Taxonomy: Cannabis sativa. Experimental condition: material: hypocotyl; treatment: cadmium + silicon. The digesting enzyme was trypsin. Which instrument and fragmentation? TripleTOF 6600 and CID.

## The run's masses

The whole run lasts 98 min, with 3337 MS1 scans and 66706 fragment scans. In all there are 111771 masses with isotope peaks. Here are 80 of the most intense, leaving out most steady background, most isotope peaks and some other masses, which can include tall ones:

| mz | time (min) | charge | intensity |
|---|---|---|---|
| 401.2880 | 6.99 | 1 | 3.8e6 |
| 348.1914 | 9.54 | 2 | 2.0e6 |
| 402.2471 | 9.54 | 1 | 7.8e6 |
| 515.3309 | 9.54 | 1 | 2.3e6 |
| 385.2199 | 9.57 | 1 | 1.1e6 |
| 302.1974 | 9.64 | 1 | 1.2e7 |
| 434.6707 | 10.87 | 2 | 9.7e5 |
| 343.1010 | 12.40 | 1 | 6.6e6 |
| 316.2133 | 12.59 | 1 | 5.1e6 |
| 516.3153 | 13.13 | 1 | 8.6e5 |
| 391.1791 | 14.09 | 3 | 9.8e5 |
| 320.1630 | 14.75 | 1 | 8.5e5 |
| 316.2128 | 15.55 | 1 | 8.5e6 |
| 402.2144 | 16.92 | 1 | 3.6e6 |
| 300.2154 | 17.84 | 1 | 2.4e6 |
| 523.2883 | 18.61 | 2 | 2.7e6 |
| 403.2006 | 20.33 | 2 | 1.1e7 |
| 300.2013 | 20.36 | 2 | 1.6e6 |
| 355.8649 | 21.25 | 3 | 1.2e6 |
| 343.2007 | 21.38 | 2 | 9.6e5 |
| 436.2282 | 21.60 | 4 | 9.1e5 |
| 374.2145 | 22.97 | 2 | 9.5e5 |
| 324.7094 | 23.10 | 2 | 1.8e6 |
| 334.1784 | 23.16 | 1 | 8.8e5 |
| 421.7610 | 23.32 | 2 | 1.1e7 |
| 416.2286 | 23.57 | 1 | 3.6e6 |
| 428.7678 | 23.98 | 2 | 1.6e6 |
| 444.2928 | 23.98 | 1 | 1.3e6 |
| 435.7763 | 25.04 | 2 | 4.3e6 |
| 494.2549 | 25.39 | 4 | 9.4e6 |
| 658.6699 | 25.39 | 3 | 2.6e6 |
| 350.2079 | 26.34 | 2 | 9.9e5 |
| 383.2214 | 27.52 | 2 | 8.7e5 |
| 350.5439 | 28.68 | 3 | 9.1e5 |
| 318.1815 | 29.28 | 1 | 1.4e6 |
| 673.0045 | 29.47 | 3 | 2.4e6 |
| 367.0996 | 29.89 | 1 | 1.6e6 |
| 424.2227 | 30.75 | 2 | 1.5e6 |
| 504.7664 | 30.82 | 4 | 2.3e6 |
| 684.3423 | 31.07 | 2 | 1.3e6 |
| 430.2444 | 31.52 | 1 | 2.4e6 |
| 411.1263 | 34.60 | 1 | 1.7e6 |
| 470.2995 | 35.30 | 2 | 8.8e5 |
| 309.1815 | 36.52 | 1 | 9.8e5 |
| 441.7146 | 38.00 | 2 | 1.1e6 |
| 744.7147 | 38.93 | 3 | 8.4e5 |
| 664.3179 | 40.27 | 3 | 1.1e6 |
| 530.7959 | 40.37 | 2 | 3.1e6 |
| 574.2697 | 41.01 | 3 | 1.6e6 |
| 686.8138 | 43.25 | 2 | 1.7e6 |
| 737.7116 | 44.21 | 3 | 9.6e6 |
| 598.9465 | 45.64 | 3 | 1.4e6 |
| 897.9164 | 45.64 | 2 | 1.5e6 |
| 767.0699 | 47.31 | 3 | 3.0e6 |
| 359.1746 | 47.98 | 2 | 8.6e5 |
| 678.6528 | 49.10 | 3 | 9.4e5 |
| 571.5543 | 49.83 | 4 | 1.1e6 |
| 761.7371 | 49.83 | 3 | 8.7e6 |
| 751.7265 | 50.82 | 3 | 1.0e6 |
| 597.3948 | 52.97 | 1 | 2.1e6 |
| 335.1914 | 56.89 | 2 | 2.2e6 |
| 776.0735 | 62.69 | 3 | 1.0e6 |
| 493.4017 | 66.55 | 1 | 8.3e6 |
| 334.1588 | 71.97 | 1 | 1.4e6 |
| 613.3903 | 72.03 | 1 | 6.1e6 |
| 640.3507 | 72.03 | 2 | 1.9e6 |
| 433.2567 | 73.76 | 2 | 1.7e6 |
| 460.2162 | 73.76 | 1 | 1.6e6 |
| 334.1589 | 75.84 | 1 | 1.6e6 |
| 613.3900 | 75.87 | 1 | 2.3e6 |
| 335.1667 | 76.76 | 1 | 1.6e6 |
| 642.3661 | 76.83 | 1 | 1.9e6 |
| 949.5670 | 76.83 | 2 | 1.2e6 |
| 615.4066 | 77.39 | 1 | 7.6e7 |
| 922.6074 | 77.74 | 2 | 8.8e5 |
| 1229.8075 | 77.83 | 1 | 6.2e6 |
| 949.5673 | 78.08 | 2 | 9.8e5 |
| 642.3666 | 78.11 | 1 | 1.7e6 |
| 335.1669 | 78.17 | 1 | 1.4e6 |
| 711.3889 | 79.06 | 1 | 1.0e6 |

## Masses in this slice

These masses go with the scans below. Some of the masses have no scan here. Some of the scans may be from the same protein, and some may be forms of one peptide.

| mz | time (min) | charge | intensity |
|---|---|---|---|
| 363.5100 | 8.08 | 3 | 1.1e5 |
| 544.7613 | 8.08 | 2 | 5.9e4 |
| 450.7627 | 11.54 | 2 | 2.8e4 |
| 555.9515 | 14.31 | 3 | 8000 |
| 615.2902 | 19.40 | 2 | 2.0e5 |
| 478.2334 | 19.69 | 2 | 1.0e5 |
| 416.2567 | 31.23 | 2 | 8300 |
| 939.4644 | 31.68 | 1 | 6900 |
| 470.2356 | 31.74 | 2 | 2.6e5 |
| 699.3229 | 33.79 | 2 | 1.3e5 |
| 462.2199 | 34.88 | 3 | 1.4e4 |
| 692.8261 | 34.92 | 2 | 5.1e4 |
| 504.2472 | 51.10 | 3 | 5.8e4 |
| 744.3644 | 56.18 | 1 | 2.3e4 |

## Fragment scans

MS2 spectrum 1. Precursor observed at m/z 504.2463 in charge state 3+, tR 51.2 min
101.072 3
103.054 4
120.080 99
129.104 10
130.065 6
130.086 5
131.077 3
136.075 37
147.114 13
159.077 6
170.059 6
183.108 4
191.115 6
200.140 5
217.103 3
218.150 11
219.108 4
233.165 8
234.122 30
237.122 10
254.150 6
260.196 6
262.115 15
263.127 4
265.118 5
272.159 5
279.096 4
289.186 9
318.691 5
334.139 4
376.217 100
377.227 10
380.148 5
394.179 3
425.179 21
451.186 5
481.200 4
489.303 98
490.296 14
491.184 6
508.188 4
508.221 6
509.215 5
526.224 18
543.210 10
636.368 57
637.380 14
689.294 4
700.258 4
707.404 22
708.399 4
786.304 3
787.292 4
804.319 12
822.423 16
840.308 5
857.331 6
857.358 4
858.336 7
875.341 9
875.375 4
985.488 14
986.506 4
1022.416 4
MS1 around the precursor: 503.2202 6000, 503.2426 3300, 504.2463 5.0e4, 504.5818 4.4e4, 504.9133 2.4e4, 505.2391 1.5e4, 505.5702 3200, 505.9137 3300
Putative IDs:
- NFYTYDAFISAAK [very strong]
Assignments:
101.072 3 unknown
103.054 4 unknown
120.080 99 imm F
129.104 10 unknown
130.065 6 unknown
130.086 5 y(1)-NH3
131.077 3 unknown
136.075 37 imm Y
147.114 13 y(1)
159.077 6 int SA
170.059 6 unknown
183.108 4 unknown
191.115 6 unknown
200.140 5 y(2)-H2O
217.103 3 unknown
218.150 11 y(2)
219.108 4 unknown
233.165 8 unknown
234.122 30 a(2)
237.122 10 int YT-CO
254.150 6 unknown
260.196 6 unknown
262.115 15 b(2)
263.127 4 unknown
265.118 5 int YT
272.159 5 y(3)-NH3
279.096 4 int YD
289.186 9 y(3)
318.691 5 y(6)^2+
334.139 4 int DAF
376.217 100 y(4)
377.227 10 unknown
380.148 5 unknown
394.179 3 unknown
425.179 21 b(3)
451.186 5 unknown
481.200 4 unknown
489.303 98 y(5)
490.296 14 unknown
491.184 6 unknown
508.188 4 unknown
508.221 6 b(4)-H2O
509.215 5 unknown
526.224 18 b(4)
543.210 10 int YTYD
636.368 57 y(6)
637.380 14 unknown
689.294 4 b(5)
700.258 4 unknown
707.404 22 y(7)
708.399 4 unknown
786.304 3 b(6)-H2O
787.292 4 b(6)-NH3
804.319 12 b(6)
822.423 16 y(8)
840.308 5 unknown
857.331 6 unknown
857.358 4 b(7)-H2O
858.336 7 b(7)-NH3
875.341 9 b(7)
875.375 4 unknown
985.488 14 y(9)
986.506 4 unknown
1022.416 4 b(8)

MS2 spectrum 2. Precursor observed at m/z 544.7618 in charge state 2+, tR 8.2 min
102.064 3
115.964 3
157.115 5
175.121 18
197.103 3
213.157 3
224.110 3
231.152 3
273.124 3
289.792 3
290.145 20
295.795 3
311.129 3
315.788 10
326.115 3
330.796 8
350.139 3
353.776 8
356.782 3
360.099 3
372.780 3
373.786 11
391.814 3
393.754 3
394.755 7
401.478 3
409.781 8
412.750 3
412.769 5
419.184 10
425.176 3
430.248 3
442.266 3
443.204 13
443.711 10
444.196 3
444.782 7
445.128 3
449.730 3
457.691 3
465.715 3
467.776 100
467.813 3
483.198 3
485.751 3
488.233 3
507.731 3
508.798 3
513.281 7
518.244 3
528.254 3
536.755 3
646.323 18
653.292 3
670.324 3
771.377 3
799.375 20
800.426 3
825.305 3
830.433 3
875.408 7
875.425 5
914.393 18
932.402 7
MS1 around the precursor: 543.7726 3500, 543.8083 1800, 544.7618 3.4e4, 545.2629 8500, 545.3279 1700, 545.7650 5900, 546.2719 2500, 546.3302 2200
Putative IDs:
- GRNDQVEDR [strong]
Assignments:
102.064 3 unknown
115.964 3 unknown
157.115 5 unknown
175.121 18 y(1)
197.103 3 b(2)-NH3
213.157 3 unknown
224.110 3 unknown
231.152 3 unknown
273.124 3 y(2)-NH3
289.792 3 unknown
290.145 20 y(2)
295.795 3 unknown
311.129 3 unknown
315.788 10 unknown
326.115 3 unknown
330.796 8 unknown
350.139 3 unknown
353.776 8 unknown
356.782 3 unknown
360.099 3 unknown
372.780 3 unknown
373.786 11 unknown
391.814 3 unknown
393.754 3 unknown
394.755 7 unknown
401.478 3 unknown
409.781 8 unknown
412.750 3 unknown
412.769 5 unknown
419.184 10 y(3)
425.176 3 unknown
430.248 3 unknown
442.266 3 unknown
443.204 13 b(4)
443.711 10 unknown
444.196 3 unknown
444.782 7 unknown
445.128 3 unknown
449.730 3 unknown
457.691 3 unknown
465.715 3 unknown
467.776 100 unknown
467.813 3 unknown
483.198 3 unknown
485.751 3 unknown
488.233 3 unknown
507.731 3 y(8)-NH3^2+
508.798 3 unknown
513.281 7 unknown
518.244 3 unknown
528.254 3 unknown
536.755 3 unknown
646.323 18 y(5)
653.292 3 b(6)-NH3
670.324 3 b(6)
771.377 3 a(7)
799.375 20 b(7)
800.426 3 unknown
825.305 3 unknown
830.433 3 unknown
875.408 7 unknown
875.425 5 unknown
914.393 18 b(8)
932.402 7 unknown

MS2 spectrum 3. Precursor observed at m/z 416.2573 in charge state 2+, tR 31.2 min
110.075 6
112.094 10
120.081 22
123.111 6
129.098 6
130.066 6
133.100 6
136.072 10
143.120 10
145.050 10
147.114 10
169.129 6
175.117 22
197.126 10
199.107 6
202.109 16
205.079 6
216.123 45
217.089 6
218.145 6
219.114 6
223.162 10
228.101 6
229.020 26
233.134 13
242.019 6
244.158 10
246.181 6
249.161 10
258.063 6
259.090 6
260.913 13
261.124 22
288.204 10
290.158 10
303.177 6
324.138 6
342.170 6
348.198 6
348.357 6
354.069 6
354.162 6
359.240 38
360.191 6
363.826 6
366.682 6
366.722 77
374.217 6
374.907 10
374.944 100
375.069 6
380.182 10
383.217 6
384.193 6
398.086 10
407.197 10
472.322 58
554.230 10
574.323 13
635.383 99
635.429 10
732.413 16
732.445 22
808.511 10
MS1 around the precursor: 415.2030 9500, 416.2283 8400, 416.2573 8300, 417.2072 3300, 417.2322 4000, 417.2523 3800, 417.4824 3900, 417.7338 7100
Putative IDs:
- VPYIAIR [very strong]
Assignments:
110.075 6 unknown
112.094 10 unknown
120.081 22 unknown
123.111 6 unknown
129.098 6 unknown
130.066 6 unknown
133.100 6 unknown
136.072 10 unknown
143.120 10 unknown
145.050 10 unknown
147.114 10 unknown
169.129 6 unknown
175.117 22 y(1)
197.126 10 b(2)
199.107 6 unknown
202.109 16 unknown
205.079 6 unknown
216.123 45 unknown
217.089 6 unknown
218.145 6 unknown
219.114 6 unknown
223.162 10 unknown
228.101 6 unknown
229.020 26 unknown
233.134 13 unknown
242.019 6 unknown
244.158 10 unknown
246.181 6 unknown
249.161 10 unknown
258.063 6 unknown
259.090 6 unknown
260.913 13 unknown
261.124 22 unknown
288.204 10 y(2)
290.158 10 unknown
303.177 6 unknown
324.138 6 unknown
342.170 6 unknown
348.198 6 unknown
348.357 6 unknown
354.069 6 unknown
354.162 6 unknown
359.240 38 y(3)
360.191 6 b(3)
363.826 6 unknown
366.682 6 unknown
366.722 77 y(6)^2+
374.217 6 unknown
374.907 10 unknown
374.944 100 unknown
375.069 6 unknown
380.182 10 unknown
383.217 6 unknown
384.193 6 unknown
398.086 10 unknown
407.197 10 unknown
472.322 58 y(4)
554.230 10 unknown
574.323 13 unknown
635.383 99 y(5)
635.429 10 unknown
732.413 16 unknown
732.445 22 y(6)
808.511 10 unknown

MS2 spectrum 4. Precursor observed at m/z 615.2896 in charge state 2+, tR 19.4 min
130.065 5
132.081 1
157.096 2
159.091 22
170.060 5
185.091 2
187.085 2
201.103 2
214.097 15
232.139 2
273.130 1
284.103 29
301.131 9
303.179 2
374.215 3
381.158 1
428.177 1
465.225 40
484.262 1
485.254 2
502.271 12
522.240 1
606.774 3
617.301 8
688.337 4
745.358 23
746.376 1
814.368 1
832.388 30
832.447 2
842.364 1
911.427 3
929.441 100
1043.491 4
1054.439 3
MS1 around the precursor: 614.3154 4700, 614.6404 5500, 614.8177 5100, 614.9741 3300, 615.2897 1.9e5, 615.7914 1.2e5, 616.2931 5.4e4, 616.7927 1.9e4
Putative IDs:
- WNPSGADQAAGR [very strong]
Assignments:
130.065 5 unknown
132.081 1 unknown
157.096 2 int PS-CO
159.091 22 imm W
170.060 5 unknown
185.091 2 int PS
187.085 2 unknown
201.103 2 unknown
214.097 15 unknown
232.139 2 y(2)
273.130 1 a(2)
284.103 29 b(2)-NH3
301.131 9 b(2)
303.179 2 y(3)
374.215 3 y(4)
381.158 1 b(3)-NH3
428.177 1 int PSGAD
465.225 40 y(10)^2+
484.262 1 unknown
485.254 2 unknown
502.271 12 y(5)
522.240 1 y(11)^2+
606.774 3 precursor-NH3^2+
617.301 8 y(6)
688.337 4 y(7)
745.358 23 y(8)
746.376 1 unknown
814.368 1 y(9)-H2O
832.388 30 y(9)
832.447 2 unknown
842.364 1 unknown
911.427 3 y(10)-H2O
929.441 100 y(10)
1043.491 4 y(11)
1054.439 3 unknown

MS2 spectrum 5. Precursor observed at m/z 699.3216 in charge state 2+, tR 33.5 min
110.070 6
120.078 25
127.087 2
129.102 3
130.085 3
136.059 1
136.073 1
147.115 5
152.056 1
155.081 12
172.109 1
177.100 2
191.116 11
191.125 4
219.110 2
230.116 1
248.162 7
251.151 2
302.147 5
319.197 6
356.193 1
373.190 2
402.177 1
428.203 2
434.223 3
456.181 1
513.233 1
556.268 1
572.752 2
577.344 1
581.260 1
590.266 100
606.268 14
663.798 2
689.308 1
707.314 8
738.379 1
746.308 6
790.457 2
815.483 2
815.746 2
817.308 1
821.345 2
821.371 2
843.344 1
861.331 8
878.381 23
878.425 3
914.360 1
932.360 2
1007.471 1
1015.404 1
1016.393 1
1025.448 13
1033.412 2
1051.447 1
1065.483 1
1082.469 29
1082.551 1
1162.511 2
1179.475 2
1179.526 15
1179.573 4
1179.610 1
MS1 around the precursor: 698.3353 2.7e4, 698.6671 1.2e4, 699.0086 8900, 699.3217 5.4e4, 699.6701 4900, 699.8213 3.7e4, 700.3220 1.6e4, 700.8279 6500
Putative IDs:
- AFPGFGNTGDDATK [very strong]
Assignments:
110.070 6 unknown
120.078 25 imm F
127.087 2 int PG-CO
129.102 3 y(1)-H2O
130.085 3 y(1)-NH3
136.059 1 unknown
136.073 1 unknown
147.115 5 y(1)
152.056 1 unknown
155.081 12 int PG
172.109 1 unknown
177.100 2 unknown
191.116 11 a(2)
191.125 4 unknown
219.110 2 b(2)
230.116 1 unknown
248.162 7 y(2)
251.151 2 unknown
302.147 5 int FPG
319.197 6 y(3)
356.193 1 unknown
373.190 2 b(4)
402.177 1 y(8)-H2O^2+
428.203 2 unknown
434.223 3 y(4)
456.181 1 unknown
513.233 1 y(10)^2+
556.268 1 unknown
572.752 2 unknown
577.344 1 unknown
581.260 1 y(12)-H2O^2+
590.266 100 y(12)^2+
606.268 14 y(6)
663.798 2 y(13)^2+
689.308 1 y(7)-H2O
707.314 8 y(7)
738.379 1 unknown
746.308 6 unknown
790.457 2 unknown
815.483 2 unknown
815.746 2 unknown
817.308 1 unknown
821.345 2 unknown
821.371 2 y(8)
843.344 1 unknown
861.331 8 unknown
878.381 23 y(9)
878.425 3 unknown
914.360 1 unknown
932.360 2 unknown
1007.471 1 unknown
1015.404 1 unknown
1016.393 1 unknown
1025.448 13 y(10)
1033.412 2 unknown
1051.447 1 unknown
1065.483 1 unknown
1082.469 29 y(11)
1082.551 1 unknown
1162.511 2 y(12)-NH3
1179.475 2 unknown
1179.526 15 y(12)
1179.573 4 unknown
1179.610 1 unknown

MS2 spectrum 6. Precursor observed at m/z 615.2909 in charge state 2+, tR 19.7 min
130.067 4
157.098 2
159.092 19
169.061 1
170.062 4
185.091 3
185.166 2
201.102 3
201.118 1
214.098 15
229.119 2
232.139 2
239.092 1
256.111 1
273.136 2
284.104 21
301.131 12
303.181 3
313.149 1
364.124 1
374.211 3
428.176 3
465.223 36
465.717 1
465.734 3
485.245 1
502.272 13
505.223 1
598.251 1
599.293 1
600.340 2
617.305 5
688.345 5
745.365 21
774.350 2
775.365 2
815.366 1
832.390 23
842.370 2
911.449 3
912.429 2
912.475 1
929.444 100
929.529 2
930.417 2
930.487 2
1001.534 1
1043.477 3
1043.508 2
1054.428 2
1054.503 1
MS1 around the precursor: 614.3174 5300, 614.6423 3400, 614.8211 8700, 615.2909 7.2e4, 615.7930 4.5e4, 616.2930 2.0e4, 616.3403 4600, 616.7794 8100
The same precursor as scan 4 and at about the same time. Shared peaks include that scan's y(5), y(6), y(7), y(8), y(9), y(10), y(10)^2+ and y(11).
Putative IDs:
- WNPSGADQAAGR [very strong]
Assignments:
130.067 4 unknown
157.098 2 int PS-CO
159.092 19 imm W
169.061 1 unknown
170.062 4 unknown
185.091 3 int PS
185.166 2 unknown
201.102 3 unknown
201.118 1 unknown
214.098 15 unknown
229.119 2 unknown
232.139 2 y(2)
239.092 1 unknown
256.111 1 unknown
273.136 2 a(2)
284.104 21 b(2)-NH3
301.131 12 b(2)
303.181 3 y(3)
313.149 1 int PSGA
364.124 1 unknown
374.211 3 y(4)
428.176 3 int PSGAD
465.223 36 y(10)^2+
465.717 1 unknown
465.734 3 unknown
485.245 1 y(5)-NH3
502.272 13 y(5)
505.223 1 unknown
598.251 1 unknown
599.293 1 y(6)-H2O
600.340 2 unknown
617.305 5 y(6)
688.345 5 y(7)
745.365 21 y(8)
774.350 2 unknown
775.365 2 unknown
815.366 1 y(9)-NH3
832.390 23 y(9)
842.370 2 unknown
911.449 3 y(10)-H2O
912.429 2 y(10)-NH3
912.475 1 unknown
929.444 100 y(10)
929.529 2 unknown
930.417 2 unknown
930.487 2 unknown
1001.534 1 unknown
1043.477 3 y(11)
1043.508 2 unknown
1054.428 2 unknown
1054.503 1 unknown

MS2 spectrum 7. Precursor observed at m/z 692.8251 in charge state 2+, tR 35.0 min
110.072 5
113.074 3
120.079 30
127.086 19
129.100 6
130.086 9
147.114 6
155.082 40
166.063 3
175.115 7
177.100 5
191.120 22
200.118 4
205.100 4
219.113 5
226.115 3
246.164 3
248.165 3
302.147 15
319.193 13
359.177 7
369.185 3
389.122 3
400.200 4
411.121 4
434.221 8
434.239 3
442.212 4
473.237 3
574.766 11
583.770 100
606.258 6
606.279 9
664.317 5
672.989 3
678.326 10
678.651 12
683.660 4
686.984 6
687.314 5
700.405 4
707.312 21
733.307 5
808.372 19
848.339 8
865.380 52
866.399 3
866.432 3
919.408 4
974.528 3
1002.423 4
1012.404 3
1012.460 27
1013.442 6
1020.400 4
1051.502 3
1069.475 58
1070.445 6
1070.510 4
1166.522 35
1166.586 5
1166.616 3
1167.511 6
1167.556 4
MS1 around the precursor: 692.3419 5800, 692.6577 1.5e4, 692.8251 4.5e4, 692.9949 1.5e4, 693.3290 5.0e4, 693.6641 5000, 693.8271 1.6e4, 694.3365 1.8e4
Putative IDs:
- AFPGFGTTGDDATK [very strong]
Assignments:
110.072 5 unknown
113.074 3 unknown
120.079 30 imm F
127.086 19 int PG-CO
129.100 6 unknown
130.086 9 y(1)-NH3
147.114 6 y(1)
155.082 40 int PG
166.063 3 unknown
175.115 7 unknown
177.100 5 unknown
191.120 22 a(2)
200.118 4 unknown
205.100 4 unknown
219.113 5 b(2)
226.115 3 unknown
246.164 3 unknown
248.165 3 y(2)
302.147 15 unknown
319.193 13 y(3)
359.177 7 unknown
369.185 3 unknown
389.122 3 unknown
400.200 4 unknown
411.121 4 unknown
434.221 8 y(4)
434.239 3 unknown
442.212 4 unknown
473.237 3 unknown
574.766 11 y(12)-H2O^2+
583.770 100 y(12)^2+
606.258 6 unknown
606.279 9 y(6)
664.317 5 unknown
672.989 3 unknown
678.326 10 b(7)
678.651 12 unknown
683.660 4 unknown
686.984 6 unknown
687.314 5 unknown
700.405 4 unknown
707.312 21 y(7)
733.307 5 unknown
808.372 19 y(8)
848.339 8 unknown
865.380 52 y(9)
866.399 3 unknown
866.432 3 unknown
919.408 4 unknown
974.528 3 unknown
1002.423 4 unknown
1012.404 3 unknown
1012.460 27 y(10)
1013.442 6 unknown
1020.400 4 unknown
1051.502 3 unknown
1069.475 58 y(11)
1070.445 6 unknown
1070.510 4 unknown
1166.522 35 y(12)
1166.586 5 unknown
1166.616 3 unknown
1167.511 6 unknown
1167.556 4 unknown

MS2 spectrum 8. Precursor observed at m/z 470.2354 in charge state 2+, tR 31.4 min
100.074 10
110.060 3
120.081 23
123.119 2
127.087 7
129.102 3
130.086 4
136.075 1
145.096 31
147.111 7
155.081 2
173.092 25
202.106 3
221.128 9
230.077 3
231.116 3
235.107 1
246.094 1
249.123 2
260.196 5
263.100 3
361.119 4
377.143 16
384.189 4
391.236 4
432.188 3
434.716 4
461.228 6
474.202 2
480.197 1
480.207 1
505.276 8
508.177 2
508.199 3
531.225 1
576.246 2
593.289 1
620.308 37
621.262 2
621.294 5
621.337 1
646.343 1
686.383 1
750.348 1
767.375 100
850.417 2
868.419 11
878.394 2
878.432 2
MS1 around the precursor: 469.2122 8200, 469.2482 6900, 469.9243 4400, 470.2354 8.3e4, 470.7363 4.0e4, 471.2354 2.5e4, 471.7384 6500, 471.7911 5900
Putative IDs:
- ATFDNMLK [very strong]
Assignments:
100.074 10 unknown
110.060 3 unknown
120.081 23 imm F
123.119 2 unknown
127.087 7 unknown
129.102 3 y(1)-H2O
130.086 4 y(1)-NH3
136.075 1 unknown
145.096 31 a(2)
147.111 7 y(1)
155.081 2 b(2)-H2O
173.092 25 b(2)
202.106 3 unknown
221.128 9 int TF-CO
230.077 3 int DN
231.116 3 unknown
235.107 1 int FD-CO
246.094 1 unknown
249.123 2 int TF
260.196 5 y(2)
263.100 3 int FD
361.119 4 int DNM
377.143 16 int FDN
384.189 4 y(6)^2+
391.236 4 y(3)
432.188 3 unknown
434.716 4 y(7)^2+
461.228 6 precursor-H2O^2+
474.202 2 int DNML
480.197 1 unknown
480.207 1 unknown
505.276 8 y(4)
508.177 2 unknown
508.199 3 unknown
531.225 1 b(5)-H2O
576.246 2 unknown
593.289 1 unknown
620.308 37 y(5)
621.262 2 unknown
621.294 5 unknown
621.337 1 unknown
646.343 1 unknown
686.383 1 unknown
750.348 1 y(6)-NH3
767.375 100 y(6)
850.417 2 y(7)-H2O
868.419 11 y(7)
878.394 2 unknown
878.432 2 unknown

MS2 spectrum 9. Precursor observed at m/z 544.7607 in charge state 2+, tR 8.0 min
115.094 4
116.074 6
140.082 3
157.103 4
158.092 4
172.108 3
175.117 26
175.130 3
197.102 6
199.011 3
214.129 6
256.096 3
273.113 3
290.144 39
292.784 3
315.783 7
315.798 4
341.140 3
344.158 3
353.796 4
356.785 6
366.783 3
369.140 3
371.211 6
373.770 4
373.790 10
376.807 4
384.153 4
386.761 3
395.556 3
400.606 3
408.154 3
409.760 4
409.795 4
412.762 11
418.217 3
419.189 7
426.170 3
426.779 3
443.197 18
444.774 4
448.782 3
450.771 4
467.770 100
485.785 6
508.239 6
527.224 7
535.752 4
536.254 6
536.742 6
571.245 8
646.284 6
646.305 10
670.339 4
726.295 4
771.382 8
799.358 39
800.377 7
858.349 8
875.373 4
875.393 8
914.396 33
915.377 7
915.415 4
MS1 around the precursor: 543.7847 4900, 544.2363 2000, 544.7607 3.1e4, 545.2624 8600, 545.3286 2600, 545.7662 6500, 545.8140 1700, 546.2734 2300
The same precursor as scan 2 and at about the same time. Shared peaks include that scan's b(4), b(6), b(7), b(8), y(1), y(2) and y(3).
Putative IDs:
- GRNDQVEDR [very strong]
Assignments:
115.094 4 unknown
116.074 6 unknown
140.082 3 unknown
157.103 4 unknown
158.092 4 y(1)-NH3
172.108 3 unknown
175.117 26 y(1)
175.130 3 unknown
197.102 6 b(2)-NH3
199.011 3 unknown
214.129 6 b(2)
256.096 3 unknown
273.113 3 y(2)-NH3
290.144 39 y(2)
292.784 3 unknown
315.783 7 unknown
315.798 4 unknown
341.140 3 unknown
344.158 3 unknown
353.796 4 unknown
356.785 6 unknown
366.783 3 unknown
369.140 3 unknown
371.211 6 unknown
373.770 4 unknown
373.790 10 unknown
376.807 4 unknown
384.153 4 unknown
386.761 3 unknown
395.556 3 unknown
400.606 3 unknown
408.154 3 unknown
409.760 4 unknown
409.795 4 unknown
412.762 11 unknown
418.217 3 unknown
419.189 7 y(3)
426.170 3 b(4)-NH3
426.779 3 unknown
443.197 18 b(4)
444.774 4 unknown
448.782 3 unknown
450.771 4 unknown
467.770 100 unknown
485.785 6 unknown
508.239 6 unknown
527.224 7 unknown
535.752 4 precursor-H2O^2+
536.254 6 precursor-NH3^2+
536.742 6 unknown
571.245 8 b(5)
646.284 6 unknown
646.305 10 y(5)
670.339 4 b(6)
726.295 4 unknown
771.382 8 unknown
799.358 39 b(7)
800.377 7 unknown
858.349 8 y(7)-NH3
875.373 4 unknown
875.393 8 y(7)
914.396 33 b(8)
915.377 7 unknown
915.415 4 unknown

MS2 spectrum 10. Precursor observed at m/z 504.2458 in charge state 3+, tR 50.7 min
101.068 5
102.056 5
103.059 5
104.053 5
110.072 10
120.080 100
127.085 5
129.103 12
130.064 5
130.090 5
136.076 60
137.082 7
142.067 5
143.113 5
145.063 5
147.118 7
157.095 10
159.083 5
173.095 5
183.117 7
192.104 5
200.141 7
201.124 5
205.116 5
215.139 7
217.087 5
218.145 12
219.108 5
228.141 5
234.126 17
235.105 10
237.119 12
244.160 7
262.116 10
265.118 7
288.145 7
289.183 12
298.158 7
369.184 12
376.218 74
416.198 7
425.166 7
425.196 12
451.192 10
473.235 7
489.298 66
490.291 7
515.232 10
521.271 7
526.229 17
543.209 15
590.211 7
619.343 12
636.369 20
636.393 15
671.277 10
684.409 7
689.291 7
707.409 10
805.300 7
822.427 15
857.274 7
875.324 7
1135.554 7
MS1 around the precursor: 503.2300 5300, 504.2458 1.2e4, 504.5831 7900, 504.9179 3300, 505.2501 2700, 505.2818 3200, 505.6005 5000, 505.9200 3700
The same precursor as scan 1. The peaks in common include that scan's b(4), b(5), y(3), y(4), y(5), y(6), y(7) and y(8).
Putative IDs:
- NFYTYDAFISAAK [very strong]
Assignments:
101.068 5 unknown
102.056 5 unknown
103.059 5 unknown
104.053 5 unknown
110.072 10 unknown
120.080 100 imm F
127.085 5 unknown
129.103 12 y(1)-H2O
130.064 5 unknown
130.090 5 unknown
136.076 60 imm Y
137.082 7 unknown
142.067 5 unknown
143.113 5 unknown
145.063 5 unknown
147.118 7 unknown
157.095 10 unknown
159.083 5 unknown
173.095 5 unknown
183.117 7 unknown
192.104 5 unknown
200.141 7 unknown
201.124 5 y(2)-NH3
205.116 5 unknown
215.139 7 unknown
217.087 5 unknown
218.145 12 unknown
219.108 5 unknown
228.141 5 unknown
234.126 17 a(2)
235.105 10 unknown
237.119 12 unknown
244.160 7 unknown
262.116 10 b(2)
265.118 7 int YT
288.145 7 unknown
289.183 12 y(3)
298.158 7 unknown
369.184 12 unknown
376.218 74 y(4)
416.198 7 unknown
425.166 7 unknown
425.196 12 unknown
451.192 10 unknown
473.235 7 unknown
489.298 66 y(5)
490.291 7 unknown
515.232 10 unknown
521.271 7 unknown
526.229 17 b(4)
543.209 15 int YTYD
590.211 7 unknown
619.343 12 y(6)-NH3
636.369 20 y(6)
636.393 15 unknown
671.277 10 b(5)-H2O
684.409 7 unknown
689.291 7 b(5)
707.409 10 y(7)
805.300 7 unknown
822.427 15 y(8)
857.274 7 unknown
875.324 7 unknown
1135.554 7 unknown

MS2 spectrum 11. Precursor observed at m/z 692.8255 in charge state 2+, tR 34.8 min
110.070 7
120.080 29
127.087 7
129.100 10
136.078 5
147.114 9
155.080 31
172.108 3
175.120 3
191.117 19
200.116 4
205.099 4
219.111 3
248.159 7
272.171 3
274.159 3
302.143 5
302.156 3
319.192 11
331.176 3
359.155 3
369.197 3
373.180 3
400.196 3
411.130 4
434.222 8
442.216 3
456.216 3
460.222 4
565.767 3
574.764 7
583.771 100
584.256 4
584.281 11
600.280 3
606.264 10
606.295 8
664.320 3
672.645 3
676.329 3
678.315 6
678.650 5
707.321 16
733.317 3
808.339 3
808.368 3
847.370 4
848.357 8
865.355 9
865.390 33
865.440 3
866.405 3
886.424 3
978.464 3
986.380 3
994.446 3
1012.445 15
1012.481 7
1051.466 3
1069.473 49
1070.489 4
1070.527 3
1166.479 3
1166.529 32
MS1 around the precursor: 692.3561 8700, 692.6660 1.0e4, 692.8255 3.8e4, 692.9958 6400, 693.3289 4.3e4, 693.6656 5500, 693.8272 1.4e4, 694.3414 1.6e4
The same precursor as scan 7 and at about the same time. Shared peaks include that scan's y(4), y(7), y(8), y(9), y(10), y(11), y(12) and y(12)^2+.
Putative IDs:
- AFPGFGTTGDDATK [very strong]
Assignments:
110.070 7 unknown
120.080 29 imm F
127.087 7 int PG-CO
129.100 10 y(1)-H2O
136.078 5 unknown
147.114 9 y(1)
155.080 31 int PG
172.108 3 unknown
175.120 3 unknown
191.117 19 a(2)
200.116 4 unknown
205.099 4 unknown
219.111 3 b(2)
248.159 7 y(2)
272.171 3 unknown
274.159 3 unknown
302.143 5 unknown
302.156 3 unknown
319.192 11 y(3)
331.176 3 unknown
359.155 3 unknown
369.197 3 unknown
373.180 3 b(4)
400.196 3 unknown
411.130 4 unknown
434.222 8 y(4)
442.216 3 unknown
456.216 3 unknown
460.222 4 unknown
565.767 3 unknown
574.764 7 y(12)-H2O^2+
583.771 100 y(12)^2+
584.256 4 unknown
584.281 11 unknown
600.280 3 unknown
606.264 10 y(6)
606.295 8 unknown
664.320 3 unknown
672.645 3 unknown
676.329 3 unknown
678.315 6 b(7)
678.650 5 unknown
707.321 16 y(7)
733.317 3 unknown
808.339 3 unknown
808.368 3 y(8)
847.370 4 y(9)-H2O
848.357 8 y(9)-NH3
865.355 9 unknown
865.390 33 y(9)
865.440 3 unknown
866.405 3 unknown
886.424 3 unknown
978.464 3 unknown
986.380 3 unknown
994.446 3 y(10)-H2O
1012.445 15 y(10)
1012.481 7 unknown
1051.466 3 y(11)-H2O
1069.473 49 y(11)
1070.489 4 unknown
1070.527 3 unknown
1166.479 3 unknown
1166.529 32 y(12)

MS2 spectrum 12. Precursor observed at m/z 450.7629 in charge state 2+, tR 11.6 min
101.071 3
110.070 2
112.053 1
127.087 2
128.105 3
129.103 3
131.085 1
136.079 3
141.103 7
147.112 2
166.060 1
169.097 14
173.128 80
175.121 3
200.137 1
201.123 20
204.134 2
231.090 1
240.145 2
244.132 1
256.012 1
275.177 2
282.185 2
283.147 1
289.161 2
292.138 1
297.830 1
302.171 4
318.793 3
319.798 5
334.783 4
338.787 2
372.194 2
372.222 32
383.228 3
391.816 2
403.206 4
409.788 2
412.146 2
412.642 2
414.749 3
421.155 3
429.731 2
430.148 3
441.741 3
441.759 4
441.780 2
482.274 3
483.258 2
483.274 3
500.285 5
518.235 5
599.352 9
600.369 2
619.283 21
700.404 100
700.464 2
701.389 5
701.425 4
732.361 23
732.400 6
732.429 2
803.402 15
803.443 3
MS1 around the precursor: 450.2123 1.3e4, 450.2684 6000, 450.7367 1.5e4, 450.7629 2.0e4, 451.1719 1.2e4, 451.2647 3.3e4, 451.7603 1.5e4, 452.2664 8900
Putative IDs:
- TVTVQPAGK [very strong]
Assignments:
101.071 3 imm Q
110.070 2 unknown
112.053 1 unknown
127.087 2 unknown
128.105 3 unknown
129.103 3 y(1)-H2O
131.085 1 unknown
136.079 3 unknown
141.103 7 int PA-CO
147.112 2 y(1)
166.060 1 unknown
169.097 14 int PA
173.128 80 a(2)
175.121 3 unknown
200.137 1 unknown
201.123 20 b(2)
204.134 2 y(2)
231.090 1 unknown
240.145 2 unknown
244.132 1 unknown
256.012 1 unknown
275.177 2 unknown
282.185 2 unknown
283.147 1 unknown
289.161 2 unknown
292.138 1 unknown
297.830 1 unknown
302.171 4 b(3)
318.793 3 unknown
319.798 5 unknown
334.783 4 unknown
338.787 2 unknown
372.194 2 unknown
372.222 32 y(4)
383.228 3 b(4)-H2O
391.816 2 unknown
403.206 4 unknown
409.788 2 unknown
412.146 2 unknown
412.642 2 unknown
414.749 3 unknown
421.155 3 unknown
429.731 2 unknown
430.148 3 unknown
441.741 3 unknown
441.759 4 precursor-H2O^2+
441.780 2 unknown
482.274 3 unknown
483.258 2 y(5)-NH3
483.274 3 unknown
500.285 5 y(5)
518.235 5 unknown
599.352 9 y(6)
600.369 2 unknown
619.283 21 unknown
700.404 100 y(7)
700.464 2 unknown
701.389 5 unknown
701.425 4 unknown
732.361 23 unknown
732.400 6 unknown
732.429 2 unknown
803.402 15 unknown
803.443 3 unknown

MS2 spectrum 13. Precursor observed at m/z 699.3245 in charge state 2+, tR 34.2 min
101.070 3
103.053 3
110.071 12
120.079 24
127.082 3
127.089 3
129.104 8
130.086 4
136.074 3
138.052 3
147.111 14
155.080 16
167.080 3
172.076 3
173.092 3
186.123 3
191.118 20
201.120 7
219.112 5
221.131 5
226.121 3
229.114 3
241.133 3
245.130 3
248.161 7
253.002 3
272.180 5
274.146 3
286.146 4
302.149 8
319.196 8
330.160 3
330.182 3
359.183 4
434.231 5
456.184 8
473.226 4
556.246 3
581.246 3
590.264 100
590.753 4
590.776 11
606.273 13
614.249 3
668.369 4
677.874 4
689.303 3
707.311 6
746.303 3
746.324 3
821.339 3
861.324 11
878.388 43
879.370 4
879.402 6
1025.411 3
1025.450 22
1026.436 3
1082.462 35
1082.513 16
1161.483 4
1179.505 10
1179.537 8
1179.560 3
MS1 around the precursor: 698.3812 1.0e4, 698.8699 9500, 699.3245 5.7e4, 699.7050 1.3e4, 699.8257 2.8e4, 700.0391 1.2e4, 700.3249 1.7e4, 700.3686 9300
Same precursor as scan 5. Shared peaks include that scan's y(4), y(6), y(7), y(9), y(10), y(11), y(12) and y(12)^2+.
Putative IDs:
- AFPGFGNTGDDATK [very strong]
Assignments:
101.070 3 unknown
103.053 3 unknown
110.071 12 unknown
120.079 24 imm F
127.082 3 unknown
127.089 3 unknown
129.104 8 unknown
130.086 4 y(1)-NH3
136.074 3 unknown
138.052 3 unknown
147.111 14 y(1)
155.080 16 int PG
167.080 3 unknown
172.076 3 unknown
173.092 3 int AT
186.123 3 unknown
191.118 20 a(2)
201.120 7 unknown
219.112 5 b(2)
221.131 5 unknown
226.121 3 unknown
229.114 3 unknown
241.133 3 unknown
245.130 3 int FP
248.161 7 y(2)
253.002 3 unknown
272.180 5 unknown
274.146 3 unknown
286.146 4 unknown
302.149 8 int FPG
319.196 8 y(3)
330.160 3 unknown
330.182 3 unknown
359.183 4 unknown
434.231 5 y(4)
456.184 8 unknown
473.226 4 unknown
556.246 3 unknown
581.246 3 unknown
590.264 100 y(12)^2+
590.753 4 unknown
590.776 11 unknown
606.273 13 y(6)
614.249 3 unknown
668.369 4 unknown
677.874 4 unknown
689.303 3 y(7)-H2O
707.311 6 y(7)
746.303 3 unknown
746.324 3 unknown
821.339 3 unknown
861.324 11 unknown
878.388 43 y(9)
879.370 4 unknown
879.402 6 unknown
1025.411 3 unknown
1025.450 22 y(10)
1026.436 3 unknown
1082.462 35 y(11)
1082.513 16 unknown
1161.483 4 unknown
1179.505 10 unknown
1179.537 8 y(12)
1179.560 3 unknown

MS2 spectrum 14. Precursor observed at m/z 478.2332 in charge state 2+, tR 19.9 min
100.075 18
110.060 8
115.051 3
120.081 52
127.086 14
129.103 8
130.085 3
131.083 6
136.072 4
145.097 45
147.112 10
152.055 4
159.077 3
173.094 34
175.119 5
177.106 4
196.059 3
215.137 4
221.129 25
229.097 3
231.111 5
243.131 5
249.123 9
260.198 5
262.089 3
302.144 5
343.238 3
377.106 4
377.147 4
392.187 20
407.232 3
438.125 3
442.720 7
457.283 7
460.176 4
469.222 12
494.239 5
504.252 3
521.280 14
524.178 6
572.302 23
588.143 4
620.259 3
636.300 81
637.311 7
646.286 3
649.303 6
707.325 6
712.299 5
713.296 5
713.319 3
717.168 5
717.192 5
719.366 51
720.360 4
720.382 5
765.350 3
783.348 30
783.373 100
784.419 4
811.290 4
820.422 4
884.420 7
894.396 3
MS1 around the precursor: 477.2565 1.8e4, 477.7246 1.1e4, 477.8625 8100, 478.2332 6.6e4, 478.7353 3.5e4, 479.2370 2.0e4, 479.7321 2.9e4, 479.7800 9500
Compared with scan 8, this peptide measures about 16.00 Da heavier. Shared peaks include scan 8's b(2), y(1) and y(2). Shifted by that mass, divided by the ion's charge: that scan's y(3) to 407.232, y(4) to 521.280, y(5) to 636.300, y(6) to 783.373, y(6)^2+ to 392.187.
Putative IDs:
- ATFDNM[Oxidation]LK [very strong]
Assignments:
100.075 18 unknown
110.060 8 unknown
115.051 3 unknown
120.081 52 imm F
127.086 14 unknown
129.103 8 y(1)-H2O
130.085 3 y(1)-NH3
131.083 6 unknown
136.072 4 unknown
145.097 45 a(2)
147.112 10 y(1)
152.055 4 unknown
159.077 3 unknown
173.094 34 b(2)
175.119 5 unknown
177.106 4 unknown
196.059 3 unknown
215.137 4 unknown
221.129 25 int TF-CO
229.097 3 unknown
231.111 5 unknown
243.131 5 unknown
249.123 9 int TF
260.198 5 y(2)
262.089 3 int NM[Oxidation]
302.144 5 b(3)-H2O
343.238 3 unknown
377.106 4 unknown
377.147 4 int FDN
392.187 20 y(6)^2+
407.232 3 y(3)
438.125 3 unknown
442.720 7 y(7)^2+
457.283 7 unknown
460.176 4 unknown
469.222 12 precursor-H2O^2+
494.239 5 unknown
504.252 3 y(4)-NH3
521.280 14 y(4)
524.178 6 unknown
572.302 23 y(5)-CH4SO
588.143 4 unknown
620.259 3 unknown
636.300 81 y(5)
637.311 7 unknown
646.286 3 unknown
649.303 6 unknown
707.325 6 unknown
712.299 5 unknown
713.296 5 unknown
713.319 3 unknown
717.168 5 unknown
717.192 5 unknown
719.366 51 unknown
720.360 4 unknown
720.382 5 unknown
765.350 3 y(6)-H2O
783.348 30 unknown
783.373 100 y(6)
784.419 4 unknown
811.290 4 unknown
820.422 4 y(7)-CH4SO
884.420 7 y(7)
894.396 3 unknown

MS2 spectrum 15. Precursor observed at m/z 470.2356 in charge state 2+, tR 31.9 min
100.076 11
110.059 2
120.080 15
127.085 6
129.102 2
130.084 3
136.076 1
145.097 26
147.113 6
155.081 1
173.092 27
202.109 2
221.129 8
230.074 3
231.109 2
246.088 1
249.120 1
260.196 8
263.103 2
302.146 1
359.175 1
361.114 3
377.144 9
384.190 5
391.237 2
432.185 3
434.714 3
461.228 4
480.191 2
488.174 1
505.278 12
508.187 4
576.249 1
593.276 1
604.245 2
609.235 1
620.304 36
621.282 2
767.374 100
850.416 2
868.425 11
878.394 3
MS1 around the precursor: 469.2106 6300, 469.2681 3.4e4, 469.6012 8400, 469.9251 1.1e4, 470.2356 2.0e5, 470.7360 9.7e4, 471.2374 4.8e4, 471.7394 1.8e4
Same precursor as scan 8. Recurring here: scan 8's y(2), y(3), y(4), y(5), y(6), y(6)^2+, y(7) and y(7)^2+.
Putative IDs:
- ATFDNMLK [very strong]
Assignments:
100.076 11 unknown
110.059 2 unknown
120.080 15 imm F
127.085 6 unknown
129.102 2 y(1)-H2O
130.084 3 y(1)-NH3
136.076 1 unknown
145.097 26 a(2)
147.113 6 y(1)
155.081 1 b(2)-H2O
173.092 27 b(2)
202.109 2 unknown
221.129 8 unknown
230.074 3 unknown
231.109 2 unknown
246.088 1 int NM
249.120 1 unknown
260.196 8 y(2)
263.103 2 int FD
302.146 1 b(3)-H2O
359.175 1 int NML
361.114 3 unknown
377.144 9 int FDN
384.190 5 y(6)^2+
391.237 2 y(3)
432.185 3 unknown
434.714 3 y(7)^2+
461.228 4 precursor-H2O^2+
480.191 2 unknown
488.174 1 unknown
505.278 12 y(4)
508.187 4 int FDNM
576.249 1 unknown
593.276 1 unknown
604.245 2 unknown
609.235 1 unknown
620.304 36 y(5)
621.282 2 unknown
767.374 100 y(6)
850.416 2 y(7)-H2O
868.425 11 y(7)
878.394 3 unknown

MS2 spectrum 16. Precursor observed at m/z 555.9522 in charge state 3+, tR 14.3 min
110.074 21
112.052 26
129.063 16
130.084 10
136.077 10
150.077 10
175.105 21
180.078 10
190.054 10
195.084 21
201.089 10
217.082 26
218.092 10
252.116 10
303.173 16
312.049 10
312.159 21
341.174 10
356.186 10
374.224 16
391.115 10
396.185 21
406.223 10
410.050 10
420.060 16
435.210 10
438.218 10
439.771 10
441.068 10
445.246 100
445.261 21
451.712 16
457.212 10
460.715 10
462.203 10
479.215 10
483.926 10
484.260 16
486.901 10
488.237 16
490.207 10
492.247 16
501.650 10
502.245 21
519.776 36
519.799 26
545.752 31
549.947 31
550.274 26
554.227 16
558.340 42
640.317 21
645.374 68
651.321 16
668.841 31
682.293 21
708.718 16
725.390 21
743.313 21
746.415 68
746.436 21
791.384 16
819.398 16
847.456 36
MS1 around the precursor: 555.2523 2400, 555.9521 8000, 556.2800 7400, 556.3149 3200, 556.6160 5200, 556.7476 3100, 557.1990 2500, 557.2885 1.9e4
Putative IDs:
- DTIGHGTHTTSIAAGAR [very strong]
Assignments:
110.074 21 imm H
112.052 26 unknown
129.063 16 unknown
130.084 10 unknown
136.077 10 unknown
150.077 10 unknown
175.105 21 unknown
180.078 10 unknown
190.054 10 unknown
195.084 21 unknown
201.089 10 unknown
217.082 26 b(2)
218.092 10 unknown
252.116 10 unknown
303.173 16 y(3)
312.049 10 unknown
312.159 21 b(3)-H2O
341.174 10 unknown
356.186 10 unknown
374.224 16 unknown
391.115 10 unknown
396.185 21 unknown
406.223 10 unknown
410.050 10 unknown
420.060 16 unknown
435.210 10 unknown
438.218 10 unknown
439.771 10 unknown
441.068 10 unknown
445.246 100 y(5)
445.261 21 unknown
451.712 16 b(9)-H2O^2+
457.212 10 unknown
460.715 10 b(9)^2+
462.203 10 unknown
479.215 10 unknown
483.926 10 y(15)^3+
484.260 16 y(10)-NH3^2+
486.901 10 unknown
488.237 16 unknown
490.207 10 unknown
492.247 16 unknown
501.650 10 unknown
502.245 21 unknown
519.776 36 unknown
519.799 26 unknown
545.752 31 b(11)-H2O^2+
549.947 31 precursor-H2O^3+
550.274 26 precursor-NH3^3+
554.227 16 unknown
558.340 42 y(6)
640.317 21 y(13)^2+
645.374 68 y(7)
651.321 16 unknown
668.841 31 y(14)^2+
682.293 21 unknown
708.718 16 unknown
725.390 21 y(15)^2+
743.313 21 unknown
746.415 68 y(8)
746.436 21 unknown
791.384 16 unknown
819.398 16 unknown
847.456 36 y(9)

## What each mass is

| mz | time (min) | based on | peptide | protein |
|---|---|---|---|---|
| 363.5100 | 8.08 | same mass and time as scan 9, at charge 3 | GRNDQVEDR | Chitin-binding type-1 domain-containing protein (A0A803RC93) |
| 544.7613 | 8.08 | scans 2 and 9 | GRNDQVEDR | Chitin-binding type-1 domain-containing protein (A0A803RC93) |
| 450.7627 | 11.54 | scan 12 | TVTVQPAGK | PWWP domain-containing protein (A0A803NZC5) |
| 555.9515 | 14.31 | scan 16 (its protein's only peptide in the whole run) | DTIGHGTHTTSIAAGAR | Uncharacterized protein (A0A803NWG1) (rests on one peptide) |
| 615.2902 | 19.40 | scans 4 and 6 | WNPSGADQAAGR | Chitin-binding type-1 domain-containing protein (A0A803RC93) |
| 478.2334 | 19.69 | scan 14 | ATFDNM[Oxidation]LK | Chitin-binding type-1 domain-containing protein (A0A803RC93) |
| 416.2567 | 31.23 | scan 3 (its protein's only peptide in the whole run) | VPYIAIR | Nucleoside phosphorylase domain-containing protein (A0A7J6FNI7) (rests on one peptide) |
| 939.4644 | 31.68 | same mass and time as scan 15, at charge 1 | ATFDNMLK | Chitin-binding type-1 domain-containing protein (A0A803RC93) |
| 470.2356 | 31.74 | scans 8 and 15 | ATFDNMLK | Chitin-binding type-1 domain-containing protein (A0A803RC93) |
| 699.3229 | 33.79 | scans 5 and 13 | AFPGFGNTGDDATK | Chitin-binding type-1 domain-containing protein (A0A803RC93) |
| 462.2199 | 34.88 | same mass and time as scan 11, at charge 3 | AFPGFGTTGDDATK | a variant or close relative of Chitin-binding type-1 domain-containing protein (A0A803RC93) |
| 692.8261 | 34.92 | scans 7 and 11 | AFPGFGTTGDDATK | a variant or close relative of Chitin-binding type-1 domain-containing protein (A0A803RC93) |
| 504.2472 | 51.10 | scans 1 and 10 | NFYTYDAFISAAK | Chitin-binding type-1 domain-containing protein (A0A803RC93) |
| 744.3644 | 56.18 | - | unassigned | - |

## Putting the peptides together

- Scans 1, 2, 4, 5, 6, 7, 8, 9, 10, 11, 13, 14 and 15: 6 peptides of Chitin-binding type-1 domain-containing protein (A0A803RC93) or of its close relatives.